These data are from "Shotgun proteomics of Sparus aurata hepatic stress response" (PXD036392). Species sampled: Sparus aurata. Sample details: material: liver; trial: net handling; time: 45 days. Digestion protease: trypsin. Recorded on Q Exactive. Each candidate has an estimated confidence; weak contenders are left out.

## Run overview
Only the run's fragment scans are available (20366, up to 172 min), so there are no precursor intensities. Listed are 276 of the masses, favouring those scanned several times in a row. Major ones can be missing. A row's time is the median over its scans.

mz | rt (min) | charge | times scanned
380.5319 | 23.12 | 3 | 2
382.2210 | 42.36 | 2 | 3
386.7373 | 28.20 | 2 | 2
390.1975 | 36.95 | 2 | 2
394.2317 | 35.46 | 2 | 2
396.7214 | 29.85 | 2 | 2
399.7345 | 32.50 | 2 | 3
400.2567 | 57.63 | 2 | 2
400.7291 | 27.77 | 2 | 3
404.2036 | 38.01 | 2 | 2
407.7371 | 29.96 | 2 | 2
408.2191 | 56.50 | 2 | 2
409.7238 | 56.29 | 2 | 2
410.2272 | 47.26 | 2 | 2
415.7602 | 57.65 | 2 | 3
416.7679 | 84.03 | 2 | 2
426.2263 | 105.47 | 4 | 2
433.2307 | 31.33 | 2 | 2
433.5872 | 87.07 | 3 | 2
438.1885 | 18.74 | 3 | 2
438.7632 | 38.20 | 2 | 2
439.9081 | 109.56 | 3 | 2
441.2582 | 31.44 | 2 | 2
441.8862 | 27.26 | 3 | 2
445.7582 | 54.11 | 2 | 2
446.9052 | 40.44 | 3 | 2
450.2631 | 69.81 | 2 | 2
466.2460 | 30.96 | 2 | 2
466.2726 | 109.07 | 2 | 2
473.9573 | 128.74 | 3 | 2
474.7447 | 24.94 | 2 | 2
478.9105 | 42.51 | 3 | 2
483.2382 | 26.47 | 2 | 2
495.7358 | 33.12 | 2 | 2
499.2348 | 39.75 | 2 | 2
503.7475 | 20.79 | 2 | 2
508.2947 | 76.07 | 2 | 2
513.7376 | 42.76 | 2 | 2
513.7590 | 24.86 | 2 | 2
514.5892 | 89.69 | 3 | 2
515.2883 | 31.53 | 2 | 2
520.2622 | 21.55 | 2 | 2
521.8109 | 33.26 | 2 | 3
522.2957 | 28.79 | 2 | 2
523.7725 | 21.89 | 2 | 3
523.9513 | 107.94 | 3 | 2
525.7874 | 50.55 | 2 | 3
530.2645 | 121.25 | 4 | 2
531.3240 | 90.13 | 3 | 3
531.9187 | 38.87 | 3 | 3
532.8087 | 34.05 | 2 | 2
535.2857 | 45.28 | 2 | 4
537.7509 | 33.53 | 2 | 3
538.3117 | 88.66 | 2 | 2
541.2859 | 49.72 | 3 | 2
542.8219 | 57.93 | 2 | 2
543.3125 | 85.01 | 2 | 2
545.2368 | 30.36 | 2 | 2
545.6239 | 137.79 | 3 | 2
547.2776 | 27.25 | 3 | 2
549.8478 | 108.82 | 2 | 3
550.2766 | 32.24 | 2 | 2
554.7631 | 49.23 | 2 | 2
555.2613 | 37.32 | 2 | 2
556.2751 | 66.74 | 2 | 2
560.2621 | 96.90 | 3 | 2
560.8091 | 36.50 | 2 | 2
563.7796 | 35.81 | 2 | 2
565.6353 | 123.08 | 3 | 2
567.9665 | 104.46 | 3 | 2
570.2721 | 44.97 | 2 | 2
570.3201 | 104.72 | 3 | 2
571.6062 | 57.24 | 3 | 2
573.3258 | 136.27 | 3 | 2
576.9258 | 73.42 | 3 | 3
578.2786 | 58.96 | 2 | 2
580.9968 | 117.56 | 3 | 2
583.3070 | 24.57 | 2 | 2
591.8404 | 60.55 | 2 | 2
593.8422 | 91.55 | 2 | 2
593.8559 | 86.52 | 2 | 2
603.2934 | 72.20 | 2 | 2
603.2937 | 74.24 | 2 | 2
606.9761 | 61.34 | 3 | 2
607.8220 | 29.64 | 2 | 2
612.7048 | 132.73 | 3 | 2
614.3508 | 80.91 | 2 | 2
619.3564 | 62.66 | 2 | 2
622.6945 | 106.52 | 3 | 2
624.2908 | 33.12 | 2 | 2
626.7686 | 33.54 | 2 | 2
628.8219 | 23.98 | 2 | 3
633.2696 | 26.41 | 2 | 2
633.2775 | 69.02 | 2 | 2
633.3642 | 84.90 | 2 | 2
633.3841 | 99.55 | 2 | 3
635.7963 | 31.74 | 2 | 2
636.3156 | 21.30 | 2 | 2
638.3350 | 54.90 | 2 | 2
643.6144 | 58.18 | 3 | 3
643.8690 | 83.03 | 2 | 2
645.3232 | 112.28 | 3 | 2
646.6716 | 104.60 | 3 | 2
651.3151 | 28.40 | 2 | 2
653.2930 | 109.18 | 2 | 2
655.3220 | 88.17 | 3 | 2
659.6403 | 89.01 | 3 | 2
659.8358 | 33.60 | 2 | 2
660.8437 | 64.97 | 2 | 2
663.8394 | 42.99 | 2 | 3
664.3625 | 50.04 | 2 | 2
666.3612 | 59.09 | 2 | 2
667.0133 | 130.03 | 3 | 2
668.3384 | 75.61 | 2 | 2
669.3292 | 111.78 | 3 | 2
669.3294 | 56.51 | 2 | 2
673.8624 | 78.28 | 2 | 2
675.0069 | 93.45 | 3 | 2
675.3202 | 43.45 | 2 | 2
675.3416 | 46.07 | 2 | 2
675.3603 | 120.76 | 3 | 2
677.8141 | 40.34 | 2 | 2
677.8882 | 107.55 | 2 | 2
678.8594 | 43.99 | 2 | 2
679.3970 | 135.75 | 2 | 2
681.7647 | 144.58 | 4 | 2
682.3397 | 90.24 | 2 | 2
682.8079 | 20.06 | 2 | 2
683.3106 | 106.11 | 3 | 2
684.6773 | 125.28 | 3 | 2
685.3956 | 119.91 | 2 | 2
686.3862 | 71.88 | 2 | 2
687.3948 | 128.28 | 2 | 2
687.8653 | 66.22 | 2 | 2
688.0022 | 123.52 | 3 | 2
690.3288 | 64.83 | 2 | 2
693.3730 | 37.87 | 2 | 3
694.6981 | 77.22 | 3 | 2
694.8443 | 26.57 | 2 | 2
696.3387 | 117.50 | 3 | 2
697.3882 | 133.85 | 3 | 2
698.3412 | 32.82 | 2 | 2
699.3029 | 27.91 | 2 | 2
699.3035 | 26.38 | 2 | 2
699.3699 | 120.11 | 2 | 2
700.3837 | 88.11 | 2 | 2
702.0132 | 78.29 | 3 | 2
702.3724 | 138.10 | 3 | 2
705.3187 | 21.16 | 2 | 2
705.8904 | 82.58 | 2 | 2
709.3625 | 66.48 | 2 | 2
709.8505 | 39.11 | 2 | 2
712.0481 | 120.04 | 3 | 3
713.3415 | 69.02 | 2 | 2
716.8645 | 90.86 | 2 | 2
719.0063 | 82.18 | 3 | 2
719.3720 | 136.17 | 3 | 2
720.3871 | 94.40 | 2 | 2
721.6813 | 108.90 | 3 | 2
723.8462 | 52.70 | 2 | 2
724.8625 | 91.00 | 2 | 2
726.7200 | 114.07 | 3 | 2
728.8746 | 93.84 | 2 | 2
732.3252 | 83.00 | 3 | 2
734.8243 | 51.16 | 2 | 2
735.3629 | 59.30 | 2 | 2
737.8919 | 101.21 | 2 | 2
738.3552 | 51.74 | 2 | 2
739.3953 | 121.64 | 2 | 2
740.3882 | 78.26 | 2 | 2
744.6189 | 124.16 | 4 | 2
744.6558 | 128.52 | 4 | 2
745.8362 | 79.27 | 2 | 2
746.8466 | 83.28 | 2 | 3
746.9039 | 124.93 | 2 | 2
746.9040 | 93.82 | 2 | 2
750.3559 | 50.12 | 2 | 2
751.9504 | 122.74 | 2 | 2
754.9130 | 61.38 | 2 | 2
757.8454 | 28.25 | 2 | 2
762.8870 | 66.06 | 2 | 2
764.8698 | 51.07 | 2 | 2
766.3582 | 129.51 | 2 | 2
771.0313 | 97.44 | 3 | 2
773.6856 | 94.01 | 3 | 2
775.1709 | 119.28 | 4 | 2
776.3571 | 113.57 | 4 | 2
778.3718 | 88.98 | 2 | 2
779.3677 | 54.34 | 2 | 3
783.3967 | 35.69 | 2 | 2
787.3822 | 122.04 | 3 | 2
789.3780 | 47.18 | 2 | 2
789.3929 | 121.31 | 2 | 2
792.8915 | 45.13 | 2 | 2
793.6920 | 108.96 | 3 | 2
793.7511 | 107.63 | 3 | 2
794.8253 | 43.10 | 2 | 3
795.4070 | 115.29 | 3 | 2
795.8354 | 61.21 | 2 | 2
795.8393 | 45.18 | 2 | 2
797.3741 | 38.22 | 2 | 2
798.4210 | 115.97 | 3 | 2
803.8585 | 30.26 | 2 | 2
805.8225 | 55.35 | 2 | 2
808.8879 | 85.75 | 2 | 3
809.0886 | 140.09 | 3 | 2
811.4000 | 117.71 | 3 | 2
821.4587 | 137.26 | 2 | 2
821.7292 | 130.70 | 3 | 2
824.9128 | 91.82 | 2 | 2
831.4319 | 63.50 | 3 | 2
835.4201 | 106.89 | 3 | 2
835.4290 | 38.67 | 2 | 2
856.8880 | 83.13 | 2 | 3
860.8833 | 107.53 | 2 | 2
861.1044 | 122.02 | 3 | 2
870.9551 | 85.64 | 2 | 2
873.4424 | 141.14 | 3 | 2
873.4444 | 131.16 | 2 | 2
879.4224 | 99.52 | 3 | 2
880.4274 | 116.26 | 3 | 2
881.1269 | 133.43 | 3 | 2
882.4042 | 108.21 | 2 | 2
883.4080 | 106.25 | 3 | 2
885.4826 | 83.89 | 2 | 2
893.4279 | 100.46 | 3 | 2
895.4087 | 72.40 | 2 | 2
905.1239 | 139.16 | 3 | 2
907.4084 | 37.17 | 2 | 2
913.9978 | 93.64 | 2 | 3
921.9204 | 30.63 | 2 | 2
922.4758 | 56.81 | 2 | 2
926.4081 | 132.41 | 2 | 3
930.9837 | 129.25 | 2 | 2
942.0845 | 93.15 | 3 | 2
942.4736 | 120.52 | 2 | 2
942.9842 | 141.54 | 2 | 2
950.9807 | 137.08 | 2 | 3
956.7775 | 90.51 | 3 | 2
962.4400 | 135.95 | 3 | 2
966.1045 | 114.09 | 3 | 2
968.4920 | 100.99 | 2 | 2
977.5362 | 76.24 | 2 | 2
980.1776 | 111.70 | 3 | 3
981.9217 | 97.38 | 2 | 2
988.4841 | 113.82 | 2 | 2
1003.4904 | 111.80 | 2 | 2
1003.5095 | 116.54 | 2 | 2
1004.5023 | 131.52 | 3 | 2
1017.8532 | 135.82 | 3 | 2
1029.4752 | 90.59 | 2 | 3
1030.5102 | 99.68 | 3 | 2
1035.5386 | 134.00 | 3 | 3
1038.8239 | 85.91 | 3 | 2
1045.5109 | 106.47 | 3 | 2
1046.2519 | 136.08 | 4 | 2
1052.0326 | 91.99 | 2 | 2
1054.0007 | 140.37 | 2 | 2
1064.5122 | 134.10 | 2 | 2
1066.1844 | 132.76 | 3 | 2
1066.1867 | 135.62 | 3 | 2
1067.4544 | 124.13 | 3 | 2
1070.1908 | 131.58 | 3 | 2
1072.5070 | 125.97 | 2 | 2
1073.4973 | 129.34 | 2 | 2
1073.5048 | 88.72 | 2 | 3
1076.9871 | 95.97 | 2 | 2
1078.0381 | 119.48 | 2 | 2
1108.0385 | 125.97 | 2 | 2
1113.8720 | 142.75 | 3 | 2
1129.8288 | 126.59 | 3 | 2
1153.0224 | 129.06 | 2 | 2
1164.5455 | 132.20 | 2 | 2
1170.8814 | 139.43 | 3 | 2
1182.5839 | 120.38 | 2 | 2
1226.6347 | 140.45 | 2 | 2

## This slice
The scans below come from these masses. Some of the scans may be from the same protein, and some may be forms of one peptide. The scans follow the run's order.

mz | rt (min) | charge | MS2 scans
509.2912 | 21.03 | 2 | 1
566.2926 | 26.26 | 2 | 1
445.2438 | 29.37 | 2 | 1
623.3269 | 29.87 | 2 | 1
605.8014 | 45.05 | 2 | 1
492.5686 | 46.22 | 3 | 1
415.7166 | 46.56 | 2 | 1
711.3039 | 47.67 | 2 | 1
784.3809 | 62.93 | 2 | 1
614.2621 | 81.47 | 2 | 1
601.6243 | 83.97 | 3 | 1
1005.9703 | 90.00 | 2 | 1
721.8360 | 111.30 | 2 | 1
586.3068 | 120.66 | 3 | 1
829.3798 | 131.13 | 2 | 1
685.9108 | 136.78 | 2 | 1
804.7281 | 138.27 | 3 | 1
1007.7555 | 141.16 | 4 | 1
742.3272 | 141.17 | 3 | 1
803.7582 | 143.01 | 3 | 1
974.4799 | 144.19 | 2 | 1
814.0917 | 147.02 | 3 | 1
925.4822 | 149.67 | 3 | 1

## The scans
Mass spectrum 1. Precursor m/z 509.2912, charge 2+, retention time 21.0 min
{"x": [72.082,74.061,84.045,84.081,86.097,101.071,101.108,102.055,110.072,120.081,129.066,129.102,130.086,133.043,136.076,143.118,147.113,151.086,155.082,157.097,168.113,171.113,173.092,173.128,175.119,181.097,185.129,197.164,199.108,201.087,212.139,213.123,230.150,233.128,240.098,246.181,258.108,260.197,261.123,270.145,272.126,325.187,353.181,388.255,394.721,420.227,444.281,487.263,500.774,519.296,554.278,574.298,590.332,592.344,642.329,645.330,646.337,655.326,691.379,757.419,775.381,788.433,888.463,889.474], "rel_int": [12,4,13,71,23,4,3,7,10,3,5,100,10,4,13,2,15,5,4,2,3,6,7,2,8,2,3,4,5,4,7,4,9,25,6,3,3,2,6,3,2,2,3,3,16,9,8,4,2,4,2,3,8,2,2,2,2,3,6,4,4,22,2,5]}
Top candidate: KTPTAVC(+57.02)LK
Posterior probability: 99%
Protein: Hypoxia up-regulated protein 1 (HYOU1, A0A671VD86)
Peak annotations:
| m/z | ion |
|---|---|
| 147.11 | y1 |
| 260.20 | y2 |
| 420.23 | y3 |
| 519.30 | y4 |
| 590.33 | y5 |
| 691.38 | y6 |
| 788.43 | y7 |
| 394.72 | y7++ |
| 889.47 | y8 |
| 230.15 | b2 |
| 129.10 | y1-H2O |
| 130.09 | y1-NH3 |
| 212.14 | b2-H2O |
| 213.12 | b2-NH3 |
| 101.11 | a1 |
| 500.77 | precursor-NH3++ |
| 270.15 | internal-PTA |
| 642.33 | internal-PTAVC(+57.02)L |
| 72.08 | imm V |
| 74.06 | imm T |
| 84.08 | imm K-NH3 |
| 86.10 | imm L/I |
| 133.04 | imm C(cam) |

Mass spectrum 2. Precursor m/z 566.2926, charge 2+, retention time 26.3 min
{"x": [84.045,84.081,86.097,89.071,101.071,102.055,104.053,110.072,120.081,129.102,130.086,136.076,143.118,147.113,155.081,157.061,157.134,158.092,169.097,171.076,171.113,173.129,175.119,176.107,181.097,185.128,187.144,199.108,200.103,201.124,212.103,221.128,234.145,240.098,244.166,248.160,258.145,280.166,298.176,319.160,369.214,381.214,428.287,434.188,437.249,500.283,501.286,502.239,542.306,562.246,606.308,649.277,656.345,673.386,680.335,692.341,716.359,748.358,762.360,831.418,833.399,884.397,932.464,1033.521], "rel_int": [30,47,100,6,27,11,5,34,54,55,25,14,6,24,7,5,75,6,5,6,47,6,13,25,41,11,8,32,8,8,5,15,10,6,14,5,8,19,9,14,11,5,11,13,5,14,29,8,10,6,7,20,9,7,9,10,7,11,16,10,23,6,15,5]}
Top candidate: not identified

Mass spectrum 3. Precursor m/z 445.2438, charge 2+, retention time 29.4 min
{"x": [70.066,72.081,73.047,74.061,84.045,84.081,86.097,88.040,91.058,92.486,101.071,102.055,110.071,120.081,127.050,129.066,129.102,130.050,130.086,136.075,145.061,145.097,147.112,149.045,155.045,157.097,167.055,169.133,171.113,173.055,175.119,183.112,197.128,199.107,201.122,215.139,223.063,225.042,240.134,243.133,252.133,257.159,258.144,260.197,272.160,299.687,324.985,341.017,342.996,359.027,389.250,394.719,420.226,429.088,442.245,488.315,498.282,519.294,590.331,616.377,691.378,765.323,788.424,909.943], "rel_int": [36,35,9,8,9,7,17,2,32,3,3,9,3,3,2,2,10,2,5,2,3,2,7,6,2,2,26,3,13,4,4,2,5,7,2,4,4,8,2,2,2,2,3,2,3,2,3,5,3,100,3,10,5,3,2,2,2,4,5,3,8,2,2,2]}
Relative to scan 1, this peptide measures about 128.09 Da lighter. The peaks in common include that scan's y1, y2, y3, y4, y5, y6, y7 and y7++.
Top candidate: TPTAVC(+57.02)LK
Posterior probability: 99%
Protein: Hypoxia up-regulated protein 1 (HYOU1, A0A671VD86)
Peak annotations:
| m/z | ion |
|---|---|
| 147.11 | y1 |
| 260.20 | y2 |
| 420.23 | y3 |
| 519.29 | y4 |
| 590.33 | y5 |
| 691.38 | y6 |
| 788.42 | y7 |
| 394.72 | y7++ |
| 199.11 | b2 |
| 129.10 | y1-H2O |
| 130.09 | y1-NH3 |
| 74.06 | a1 |
| 171.11 | a2 |
| 272.16 | a3 |
| 70.07 | imm P |
| 72.08 | imm V |
| 84.08 | imm K-NH3 |
| 86.10 | imm L/I |

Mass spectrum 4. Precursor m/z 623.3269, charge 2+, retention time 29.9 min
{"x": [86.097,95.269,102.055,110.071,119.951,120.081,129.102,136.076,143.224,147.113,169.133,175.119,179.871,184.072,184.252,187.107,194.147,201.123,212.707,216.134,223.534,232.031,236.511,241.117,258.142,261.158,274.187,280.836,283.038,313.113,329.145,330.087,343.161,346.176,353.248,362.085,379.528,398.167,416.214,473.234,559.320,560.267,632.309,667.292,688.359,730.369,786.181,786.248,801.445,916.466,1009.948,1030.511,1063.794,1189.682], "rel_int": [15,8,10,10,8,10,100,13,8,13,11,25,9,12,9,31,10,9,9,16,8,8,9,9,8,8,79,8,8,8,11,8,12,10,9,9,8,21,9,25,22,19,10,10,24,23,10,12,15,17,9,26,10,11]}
Top candidate: SKNDLEVADVR
Posterior probability: 99%
Protein: Nucleolin (ncl, A0A671Z3U5)
Peak annotations:
| m/z | ion |
|---|---|
| 175.12 | y1 |
| 274.19 | y2 |
| 559.32 | y5 |
| 688.36 | y6 |
| 801.45 | y7 |
| 916.47 | y8 |
| 1030.51 | y9 |
| 216.13 | b2 |
| 343.16 | internal-NDL |
| 86.10 | imm L/I |
| 102.06 | imm E |

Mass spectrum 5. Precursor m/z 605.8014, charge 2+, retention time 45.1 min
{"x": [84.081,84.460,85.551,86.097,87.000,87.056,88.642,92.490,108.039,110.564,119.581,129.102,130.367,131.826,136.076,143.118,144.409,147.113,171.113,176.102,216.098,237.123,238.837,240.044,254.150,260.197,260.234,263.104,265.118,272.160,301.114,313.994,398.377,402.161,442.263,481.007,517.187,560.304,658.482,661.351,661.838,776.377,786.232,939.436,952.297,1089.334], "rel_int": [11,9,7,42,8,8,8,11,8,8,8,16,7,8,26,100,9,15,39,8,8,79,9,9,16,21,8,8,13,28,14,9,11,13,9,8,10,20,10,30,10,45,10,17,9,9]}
Top candidate: GITYDTGGADIK
Posterior probability: 99%
Protein: Zgc:152830 (zgc:152830, A0A671U9K6)
Peak annotations:
| m/z | ion |
|---|---|
| 147.11 | y1 |
| 260.20 | y2 |
| 560.30 | y6 |
| 661.35 | y7 |
| 776.38 | y8 |
| 939.44 | y9 |
| 171.11 | b2 |
| 272.16 | b3 |
| 129.10 | y1-H2O |
| 254.15 | b3-H2O |
| 143.12 | a2 |
| 216.10 | internal-TGG |
| 237.12 | internal-TY-CO |
| 265.12 | internal-TY |
| 301.11 | internal-GGAD |
| 84.08 | imm K-NH3 |
| 86.10 | imm L/I |
| 136.08 | imm Y |

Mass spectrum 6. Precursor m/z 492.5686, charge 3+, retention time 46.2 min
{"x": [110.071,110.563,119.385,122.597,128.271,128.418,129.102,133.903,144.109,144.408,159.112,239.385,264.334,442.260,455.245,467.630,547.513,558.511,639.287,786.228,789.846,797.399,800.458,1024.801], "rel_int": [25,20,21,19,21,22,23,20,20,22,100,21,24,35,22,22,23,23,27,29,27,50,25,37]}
Top candidate: not identified

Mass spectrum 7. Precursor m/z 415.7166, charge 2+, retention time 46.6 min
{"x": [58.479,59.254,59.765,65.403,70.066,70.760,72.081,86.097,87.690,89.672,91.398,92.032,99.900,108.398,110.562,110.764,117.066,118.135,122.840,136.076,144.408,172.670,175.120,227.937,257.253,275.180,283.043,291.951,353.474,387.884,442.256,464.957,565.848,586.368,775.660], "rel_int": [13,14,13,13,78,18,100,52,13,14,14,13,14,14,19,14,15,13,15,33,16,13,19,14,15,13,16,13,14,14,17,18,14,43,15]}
Top candidate: no reliable match

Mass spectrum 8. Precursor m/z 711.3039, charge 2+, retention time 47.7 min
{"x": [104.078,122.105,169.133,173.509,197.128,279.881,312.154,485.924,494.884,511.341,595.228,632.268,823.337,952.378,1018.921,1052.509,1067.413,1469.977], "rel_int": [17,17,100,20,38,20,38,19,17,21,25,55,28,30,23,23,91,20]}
Top candidate: GTPVDELDQC(+57.02)C(+57.02)K
Posterior probability: 90%
Protein: Phospholipase A2 (LOC115581783, A0A671X8K3)
Peak annotations:
| m/z | ion |
|---|---|
| 595.23 | y4 |
| 823.34 | y6 |
| 952.38 | y7 |
| 1067.41 | y8 |
| 632.27 | y10++ |
| 312.15 | internal-PVD |

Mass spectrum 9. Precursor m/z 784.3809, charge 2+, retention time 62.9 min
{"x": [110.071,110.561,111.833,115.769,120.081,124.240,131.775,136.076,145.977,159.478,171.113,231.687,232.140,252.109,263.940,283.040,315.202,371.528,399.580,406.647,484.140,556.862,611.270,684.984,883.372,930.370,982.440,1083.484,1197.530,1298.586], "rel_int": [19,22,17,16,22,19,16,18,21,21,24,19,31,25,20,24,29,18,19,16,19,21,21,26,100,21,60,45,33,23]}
Top candidate: LGVTNTVVC(+57.02)NYDGR
Posterior probability: 99%
Protein: NOP2 nucleolar protein homolog (yeast) (NOP2, A0A671WIP9)
Peak annotations:
| m/z | ion |
|---|---|
| 232.14 | y2 |
| 883.37 | y7 |
| 982.44 | y8 |
| 1083.48 | y9 |
| 1197.53 | y10 |
| 1298.59 | y11 |
| 171.11 | b2 |
| 136.08 | imm Y |

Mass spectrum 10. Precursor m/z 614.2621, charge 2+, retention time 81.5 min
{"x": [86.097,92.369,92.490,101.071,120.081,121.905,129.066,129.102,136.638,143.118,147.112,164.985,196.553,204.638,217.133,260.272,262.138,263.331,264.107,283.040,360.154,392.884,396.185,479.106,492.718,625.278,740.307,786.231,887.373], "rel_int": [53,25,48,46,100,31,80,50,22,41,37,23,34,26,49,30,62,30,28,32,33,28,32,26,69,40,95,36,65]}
Top candidate: GADPFDSFEDK
Posterior probability: 99%
Protein: trypsin (LOC115596837, A0A671WY39)
Peak annotations:
| m/z | ion |
|---|---|
| 147.11 | y1 |
| 262.14 | y2 |
| 625.28 | y5 |
| 740.31 | y6 |
| 887.37 | y7 |
| 492.72 | y8++ |
| 129.07 | b2 |
| 129.10 | y1-H2O |
| 101.07 | a2 |
| 360.15 | internal-DPF |
| 120.08 | imm F |

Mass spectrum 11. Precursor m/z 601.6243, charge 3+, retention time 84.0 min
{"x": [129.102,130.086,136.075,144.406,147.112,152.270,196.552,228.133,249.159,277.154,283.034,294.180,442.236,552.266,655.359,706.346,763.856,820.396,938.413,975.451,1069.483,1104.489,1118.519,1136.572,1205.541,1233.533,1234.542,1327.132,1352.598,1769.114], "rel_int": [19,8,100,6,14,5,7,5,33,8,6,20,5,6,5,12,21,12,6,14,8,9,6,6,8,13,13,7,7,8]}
Top candidate: YLDSVRPFASDEEFK
Posterior probability: 99%
Protein: Peroxisomal carnitine O-octanoyltransferase (CROT, A0A671UQM5)
Peak annotations:
| m/z | ion |
|---|---|
| 147.11 | y1 |
| 294.18 | y2 |
| 552.27 | y4 |
| 1069.48 | y9 |
| 706.35 | y12++ |
| 763.86 | y13++ |
| 820.40 | y14++ |
| 277.15 | b2 |
| 1136.57 | b10 |
| 129.10 | y1-H2O |
| 130.09 | y1-NH3 |
| 249.16 | a2 |
| 136.08 | imm Y |

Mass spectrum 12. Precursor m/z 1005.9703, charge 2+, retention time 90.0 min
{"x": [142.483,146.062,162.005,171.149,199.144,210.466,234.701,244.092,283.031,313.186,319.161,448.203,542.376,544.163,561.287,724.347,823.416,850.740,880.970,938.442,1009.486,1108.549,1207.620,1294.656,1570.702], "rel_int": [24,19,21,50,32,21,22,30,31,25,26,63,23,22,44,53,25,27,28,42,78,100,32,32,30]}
Top candidate: VVNEDC(+57.02)SVVADVYIEDGK
Posterior probability: 99%
Protein: Dihydropyrimidinase (DPYS, A0A671VFD2)
Peak annotations:
| m/z | ion |
|---|---|
| 319.16 | y3 |
| 448.20 | y4 |
| 561.29 | y5 |
| 724.35 | y6 |
| 823.42 | y7 |
| 938.44 | y8 |
| 1009.49 | y9 |
| 1108.55 | y10 |
| 1207.62 | y11 |
| 1294.66 | y12 |
| 199.14 | b2 |
| 313.19 | b3 |
| 171.15 | a2 |
| 244.09 | internal-NE |

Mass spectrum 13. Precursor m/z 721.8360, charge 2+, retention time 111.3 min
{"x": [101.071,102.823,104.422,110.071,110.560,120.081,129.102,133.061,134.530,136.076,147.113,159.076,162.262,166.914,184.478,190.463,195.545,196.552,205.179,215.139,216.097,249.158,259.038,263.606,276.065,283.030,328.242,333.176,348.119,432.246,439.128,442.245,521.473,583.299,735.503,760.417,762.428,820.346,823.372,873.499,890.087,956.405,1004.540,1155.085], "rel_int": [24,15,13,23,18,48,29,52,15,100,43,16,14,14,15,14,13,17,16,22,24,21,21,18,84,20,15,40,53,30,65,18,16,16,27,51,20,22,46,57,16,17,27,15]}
Top candidate: DC(+57.02)YMLSQLVGEK
Posterior probability: 99%
Protein: Arsenite methyltransferase (AS3MT, A0A671TYC6)
Peak annotations:
| m/z | ion |
|---|---|
| 147.11 | y1 |
| 333.18 | y3 |
| 432.25 | y4 |
| 760.42 | y7 |
| 873.50 | y8 |
| 1004.54 | y9 |
| 276.07 | b2 |
| 439.13 | b3 |
| 129.10 | y1-H2O |
| 101.07 | imm Q |
| 136.08 | imm Y |

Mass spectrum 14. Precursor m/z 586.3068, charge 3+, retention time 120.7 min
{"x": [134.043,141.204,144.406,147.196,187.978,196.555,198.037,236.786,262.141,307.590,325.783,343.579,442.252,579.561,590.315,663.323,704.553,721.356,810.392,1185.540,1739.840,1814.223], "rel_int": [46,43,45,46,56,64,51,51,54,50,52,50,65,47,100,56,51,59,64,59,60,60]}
Top candidate: GHQTPAAFLIMASGLDK
Posterior probability: 90%
Protein: Zgc:152830 (zgc:152830, A0A671U9K6)
Peak annotations:
| m/z | ion |
|---|---|
| 262.14 | y2 |
| 590.32 | y6 |
| 721.36 | y7 |
| 663.32 | b7 |
| 810.39 | b8 |

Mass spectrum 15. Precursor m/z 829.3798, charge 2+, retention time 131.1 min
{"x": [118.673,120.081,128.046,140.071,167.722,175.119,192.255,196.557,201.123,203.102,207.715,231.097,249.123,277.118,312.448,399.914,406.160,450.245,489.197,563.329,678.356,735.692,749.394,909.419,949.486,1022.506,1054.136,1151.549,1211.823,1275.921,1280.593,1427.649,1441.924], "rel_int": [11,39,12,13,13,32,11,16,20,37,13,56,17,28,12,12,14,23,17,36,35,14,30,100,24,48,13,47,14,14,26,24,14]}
Top candidate: TEFEELC(+57.02)ADLFQR
Posterior probability: 99%
Protein: Hypoxia up-regulated protein 1 (HYOU1, A0A671VD86)
Peak annotations:
| m/z | ion |
|---|---|
| 175.12 | y1 |
| 450.25 | y3 |
| 563.33 | y4 |
| 678.36 | y5 |
| 749.39 | y6 |
| 909.42 | y7 |
| 1022.51 | y8 |
| 1151.55 | y9 |
| 1280.59 | y10 |
| 1427.65 | y11 |
| 231.10 | b2 |
| 489.20 | b4-H2O |
| 203.10 | a2 |
| 249.12 | internal-EF-CO |
| 277.12 | internal-EF |
| 406.16 | internal-EFE |
| 120.08 | imm F |

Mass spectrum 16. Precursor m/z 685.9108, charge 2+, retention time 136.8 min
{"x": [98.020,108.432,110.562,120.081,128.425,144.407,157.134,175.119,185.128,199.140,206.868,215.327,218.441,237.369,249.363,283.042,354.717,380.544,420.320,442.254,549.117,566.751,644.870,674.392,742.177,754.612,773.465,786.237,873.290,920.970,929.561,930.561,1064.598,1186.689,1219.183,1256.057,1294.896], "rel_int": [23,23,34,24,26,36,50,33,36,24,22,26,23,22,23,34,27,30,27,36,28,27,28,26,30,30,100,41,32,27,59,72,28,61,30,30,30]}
Top candidate: LASGLGVVWIISR
Posterior probability: 90%
Protein: Glutathione S-transferase 3, mitochondrial (MGST3, A0A671W1S7)
Peak annotations:
| m/z | ion |
|---|---|
| 175.12 | y1 |
| 674.39 | y5 |
| 773.47 | y6 |
| 929.56 | y8 |
| 1186.69 | y11 |
| 185.13 | b2 |
| 157.13 | a2 |

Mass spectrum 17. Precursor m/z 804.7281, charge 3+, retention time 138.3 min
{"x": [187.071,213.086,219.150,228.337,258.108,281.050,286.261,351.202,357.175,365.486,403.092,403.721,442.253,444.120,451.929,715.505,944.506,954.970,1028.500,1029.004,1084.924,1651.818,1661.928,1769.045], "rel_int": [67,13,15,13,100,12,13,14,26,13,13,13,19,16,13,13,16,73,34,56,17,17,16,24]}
Top candidate: DAAVFPIQVEFTREAEEEGFK
Posterior probability: 90%
Protein: Hypoxia up-regulated protein 1 (HYOU1, A0A671VD86)
Peak annotations:
| m/z | ion |
|---|---|
| 351.20 | y3 |
| 954.97 | y16++ |
| 1028.50 | y17++ |
| 187.07 | b2 |
| 258.11 | b3 |
| 357.18 | b4 |
| 1029.00 | y17++ isotope |

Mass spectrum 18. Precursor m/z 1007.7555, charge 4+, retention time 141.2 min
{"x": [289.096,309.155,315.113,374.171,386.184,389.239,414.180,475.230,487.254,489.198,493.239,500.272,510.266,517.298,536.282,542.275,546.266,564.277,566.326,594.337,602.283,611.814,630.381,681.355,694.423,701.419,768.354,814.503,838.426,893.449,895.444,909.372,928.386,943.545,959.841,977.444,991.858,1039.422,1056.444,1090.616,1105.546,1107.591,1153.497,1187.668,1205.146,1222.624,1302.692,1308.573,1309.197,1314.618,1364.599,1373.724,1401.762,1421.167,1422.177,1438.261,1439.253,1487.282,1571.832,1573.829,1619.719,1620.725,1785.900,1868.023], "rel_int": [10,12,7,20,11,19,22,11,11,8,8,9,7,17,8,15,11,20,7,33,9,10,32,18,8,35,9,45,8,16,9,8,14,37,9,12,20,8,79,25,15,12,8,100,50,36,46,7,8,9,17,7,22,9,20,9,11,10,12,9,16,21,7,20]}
Top candidate: FKEDFTC(+57.02)QPPGGPSAPC(+57.02)GVKPQAGIVDPFELALQLEK
Posterior probability: 90%
Protein: Arsenite methyltransferase (AS3MT, A0A671TYC6)
Peak annotations:
| m/z | ion |
|---|---|
| 389.24 | y3 |
| 517.30 | y4 |
| 630.38 | y5 |
| 701.42 | y6 |
| 814.50 | y7 |
| 943.55 | y8 |
| 1090.62 | y9 |
| 1187.67 | y10 |
| 594.34 | y10++ |
| 1302.69 | y11 |
| 1401.76 | y12 |
| 1868.02 | y17 |
| 1205.15 | y22++ |
| 1438.26 | y28++ |
| 768.35 | b6 |
| 928.39 | b7 |
| 1056.44 | b8 |
| 1153.50 | b9 |
| 1364.60 | b12 |
| 1619.72 | b15 |
| 1421.17 | b27++ |
| 500.27 | y4-NH3 |
| 1039.42 | b8-NH3 |
| 289.10 | internal-C(+57.02)Q |
| 309.16 | internal-PPGG |
| 315.11 | internal-PC(+57.02)G |
| 374.17 | internal-PFE |
| 414.18 | internal-PC(+57.02)GV |
| 487.25 | internal-PFEL |
| 489.20 | internal-DPFE |
| 493.24 | internal-PPGGPS |
| 542.28 | internal-PC(+57.02)GVK |
| 566.33 | internal-PQAGIV |
| 1620.73 | b15 isotope |

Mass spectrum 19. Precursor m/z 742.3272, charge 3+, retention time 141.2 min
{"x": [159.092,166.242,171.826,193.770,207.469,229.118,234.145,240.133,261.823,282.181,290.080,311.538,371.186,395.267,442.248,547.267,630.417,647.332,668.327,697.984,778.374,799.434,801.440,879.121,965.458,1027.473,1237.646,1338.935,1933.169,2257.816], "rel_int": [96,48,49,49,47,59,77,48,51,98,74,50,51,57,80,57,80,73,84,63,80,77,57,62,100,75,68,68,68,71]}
Top candidate: C(+57.02)EVC(+57.02)DLQENIWMNLTDGK
Posterior probability: 60%
Protein: Ubiquitin carboxyl-terminal hydrolase (USP5, A0A671YHY2), if the peptide is right
Peak annotations:
| m/z | ion |
|---|---|
| 647.33 | y6 |
| 778.37 | y7 |
| 290.08 | b2 |
| 159.09 | imm W |

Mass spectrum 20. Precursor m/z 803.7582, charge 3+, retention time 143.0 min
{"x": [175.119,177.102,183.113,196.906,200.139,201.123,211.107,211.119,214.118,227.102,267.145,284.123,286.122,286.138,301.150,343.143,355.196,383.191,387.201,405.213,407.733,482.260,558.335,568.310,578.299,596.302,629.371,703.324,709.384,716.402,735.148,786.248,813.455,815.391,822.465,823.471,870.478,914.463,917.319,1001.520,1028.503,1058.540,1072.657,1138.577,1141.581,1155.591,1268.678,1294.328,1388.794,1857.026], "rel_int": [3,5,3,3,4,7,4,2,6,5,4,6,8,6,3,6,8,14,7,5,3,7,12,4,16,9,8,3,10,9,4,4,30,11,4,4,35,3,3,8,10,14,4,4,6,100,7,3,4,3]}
Top candidate: EVGFPEGVVNILPGMGPSAGAAIAR
Posterior probability: 99%
Protein: aldehyde dehydrogenase (NAD(+)) (ALDH2, A0A671XID6)
Peak annotations:
| m/z | ion |
|---|---|
| 175.12 | y1 |
| 558.34 | y6 |
| 629.37 | y7 |
| 716.40 | y8 |
| 813.46 | y9 |
| 870.48 | y10 |
| 1001.52 | y11 |
| 1058.54 | y12 |
| 1155.59 | y13 |
| 578.30 | y13++ |
| 1268.68 | y14 |
| 286.14 | b3 |
| 815.39 | b8 |
| 914.46 | b9 |
| 1028.50 | b10 |
| 1141.58 | b11 |
| 211.11 | b2-H2O |
| 201.12 | a2 |
| 214.12 | internal-VN |
| 227.10 | internal-PE |
| 284.12 | internal-PEG |
| 286.12 | internal-PGM |
| 343.14 | internal-PGMG |
| 383.19 | internal-PEGV |
| 482.26 | internal-PEGVV |
| 596.30 | internal-PEGVVN |

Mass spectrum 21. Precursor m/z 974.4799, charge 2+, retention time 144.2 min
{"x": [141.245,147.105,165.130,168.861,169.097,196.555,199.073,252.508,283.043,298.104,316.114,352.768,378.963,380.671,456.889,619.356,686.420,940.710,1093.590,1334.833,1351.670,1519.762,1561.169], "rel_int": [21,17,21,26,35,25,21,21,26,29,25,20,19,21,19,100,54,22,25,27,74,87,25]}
Top candidate: EEGLPAPELFMDPLYAR
Posterior probability: 90%
Protein: Peroxisomal carnitine O-octanoyltransferase (CROT, A0A671UQM5)
Peak annotations:
| m/z | ion |
|---|---|
| 619.36 | y5 |
| 1351.67 | y11 |
| 1519.76 | y13 |
| 316.11 | b3 |
| 298.10 | b3-H2O |
| 169.10 | internal-PA |

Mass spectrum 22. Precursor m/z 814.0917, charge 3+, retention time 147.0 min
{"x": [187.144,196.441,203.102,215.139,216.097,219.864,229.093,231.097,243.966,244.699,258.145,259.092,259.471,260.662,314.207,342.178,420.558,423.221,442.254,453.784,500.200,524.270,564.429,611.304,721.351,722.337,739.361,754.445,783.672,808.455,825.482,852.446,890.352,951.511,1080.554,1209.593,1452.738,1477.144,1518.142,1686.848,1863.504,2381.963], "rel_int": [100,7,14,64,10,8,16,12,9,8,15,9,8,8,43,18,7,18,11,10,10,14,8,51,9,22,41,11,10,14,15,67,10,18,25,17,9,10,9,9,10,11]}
Top candidate: TLVVNNLAFSATEEVLQSTFEK
Posterior probability: 99%
Protein: Nucleolin (ncl, A0A671Z3U5)
Peak annotations:
| m/z | ion |
|---|---|
| 423.22 | y3 |
| 524.27 | y4 |
| 611.30 | y5 |
| 739.36 | y6 |
| 852.45 | y7 |
| 951.51 | y8 |
| 1080.55 | y9 |
| 1209.59 | y10 |
| 215.14 | b2 |
| 314.21 | b3 |
| 754.45 | b7 |
| 825.48 | b8 |
| 258.15 | y2-H2O |
| 721.35 | y6-H2O |
| 722.34 | y6-NH3 |
| 808.46 | b8-NH3 |
| 187.14 | a2 |
| 203.10 | internal-TE-CO |
| 216.10 | internal-QS |
| 229.09 | internal-NN |
| 231.10 | internal-TE |
| 259.09 | internal-EE |
| 342.18 | internal-NNL |

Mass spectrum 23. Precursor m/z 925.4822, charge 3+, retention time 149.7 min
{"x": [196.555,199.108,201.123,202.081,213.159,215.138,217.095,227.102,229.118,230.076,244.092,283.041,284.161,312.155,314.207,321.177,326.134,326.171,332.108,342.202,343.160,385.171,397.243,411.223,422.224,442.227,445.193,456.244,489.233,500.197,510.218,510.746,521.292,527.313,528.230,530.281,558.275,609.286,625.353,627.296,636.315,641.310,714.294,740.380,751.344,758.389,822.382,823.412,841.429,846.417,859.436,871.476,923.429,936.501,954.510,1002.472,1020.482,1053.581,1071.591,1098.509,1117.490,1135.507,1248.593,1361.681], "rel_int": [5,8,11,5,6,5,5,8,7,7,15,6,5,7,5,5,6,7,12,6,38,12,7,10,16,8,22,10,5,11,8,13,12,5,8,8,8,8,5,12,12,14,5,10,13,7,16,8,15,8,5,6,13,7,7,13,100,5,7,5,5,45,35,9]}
Top candidate: ISEDITVTLVLNDILDPTADDVTSSK
Posterior probability: 99%
Protein: Hypoxia up-regulated protein 1 (HYOU1, A0A671VD86)
Peak annotations:
| m/z | ion |
|---|---|
| 321.18 | y3 |
| 422.22 | y4 |
| 521.29 | y5 |
| 636.32 | y6 |
| 751.34 | y7 |
| 822.38 | y8 |
| 923.43 | y9 |
| 1020.48 | y10 |
| 510.75 | y10++ |
| 1135.51 | y11 |
| 1248.59 | y12 |
| 1361.68 | y13 |
| 201.12 | b2 |
| 445.19 | b4 |
| 558.28 | b5 |
| 758.39 | b7 |
| 859.44 | b8 |
| 1071.59 | b10 |
| 1002.47 | y10-H2O |
| 1117.49 | y11-H2O |
| 312.16 | b3-H2O |
| 641.31 | b6-H2O |
| 740.38 | b7-H2O |
| 841.43 | b8-H2O |
| 954.51 | b9-H2O |
| 1053.58 | b10-H2O |
| 530.28 | a5 |
| 199.11 | internal-PT |
| 202.08 | internal-ND-CO |
| 213.16 | internal-LV |
| 215.14 | internal-IT |
| 229.12 | internal-DI |
| 230.08 | internal-ND |
| 314.21 | internal-ITV |
| 326.17 | internal-LDP |
| 332.11 | internal-SED |
| 342.20 | internal-DIL |
| 343.16 | internal-LND |
| 385.17 | internal-DPTA |
| 442.23 | internal-VLND |
| 456.24 | internal-LNDI |
| 500.20 | internal-PTADD |

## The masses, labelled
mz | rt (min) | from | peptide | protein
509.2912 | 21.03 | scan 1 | KTPTAVC(+57.02)LK | HYOU1
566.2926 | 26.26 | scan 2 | not assigned | -
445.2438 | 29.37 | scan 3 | TPTAVC(+57.02)LK | HYOU1
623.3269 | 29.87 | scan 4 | SKNDLEVADVR | ncl
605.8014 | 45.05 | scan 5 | GITYDTGGADIK | Zgc:152830 (A0A671U9K6)
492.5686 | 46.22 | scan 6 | not assigned | -
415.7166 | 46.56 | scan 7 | not assigned | -
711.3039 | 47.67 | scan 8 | GTPVDELDQC(+57.02)C(+57.02)K | Phospholipase A2 (A0A671X8K3)
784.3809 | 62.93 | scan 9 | LGVTNTVVC(+57.02)NYDGR | NOP2
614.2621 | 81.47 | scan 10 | GADPFDSFEDK | trypsin (A0A671WY39)
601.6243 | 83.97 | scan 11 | YLDSVRPFASDEEFK | CROT
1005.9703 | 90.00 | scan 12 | VVNEDC(+57.02)SVVADVYIEDGK | DPYS
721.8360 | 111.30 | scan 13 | DC(+57.02)YMLSQLVGEK | AS3MT
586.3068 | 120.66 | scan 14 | GHQTPAAFLIMASGLDK | Zgc:152830 (A0A671U9K6)
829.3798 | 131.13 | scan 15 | TEFEELC(+57.02)ADLFQR | HYOU1
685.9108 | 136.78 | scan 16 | LASGLGVVWIISR | MGST3
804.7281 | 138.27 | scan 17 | DAAVFPIQVEFTREAEEEGFK | HYOU1
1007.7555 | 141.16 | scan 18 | FKEDFTC(+57.02)QPPGGPSAPC(+57.02)GVKPQAGIVDPFELALQLEK | AS3MT
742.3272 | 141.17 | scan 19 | C(+57.02)EVC(+57.02)DLQENIWMNLTDGK (uncertain) | USP5, if the peptide is right
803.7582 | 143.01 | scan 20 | EVGFPEGVVNILPGMGPSAGAAIAR | ALDH2
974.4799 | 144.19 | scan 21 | EEGLPAPELFMDPLYAR | CROT
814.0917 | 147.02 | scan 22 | TLVVNNLAFSATEEVLQSTFEK | ncl
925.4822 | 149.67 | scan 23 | ISEDITVTLVLNDILDPTADDVTSSK | HYOU1

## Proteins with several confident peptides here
- Scans 1, 3, 15, 17 and 23: 5 peptides of Hypoxia up-regulated protein 1 (HYOU1, A0A671VD86). These scans cover residues 60-68, 337-349, 430-450 and 679-704 of its 989 residues.
- Scans 4 and 22: 2 peptides of Nucleolin (ncl, A0A671Z3U5). These scans cover residues 293-303 and 449-470 of its 694 residues.
- Scans 5 and 14: 2 peptides of Zgc:152830 (zgc:152830, A0A671U9K6). These scans cover residues 265-276 and 456-472 of its 517 residues.
- Scans 11 and 21: 2 peptides of Peroxisomal carnitine O-octanoyltransferase (CROT, A0A671UQM5). These scans cover residues 35-49 and 517-533 of its 613 residues.
- Scans 13 and 18: 2 peptides of Arsenite methyltransferase (AS3MT, A0A671TYC6). These scans cover residues 92-103 and 320-356 of its 376 residues.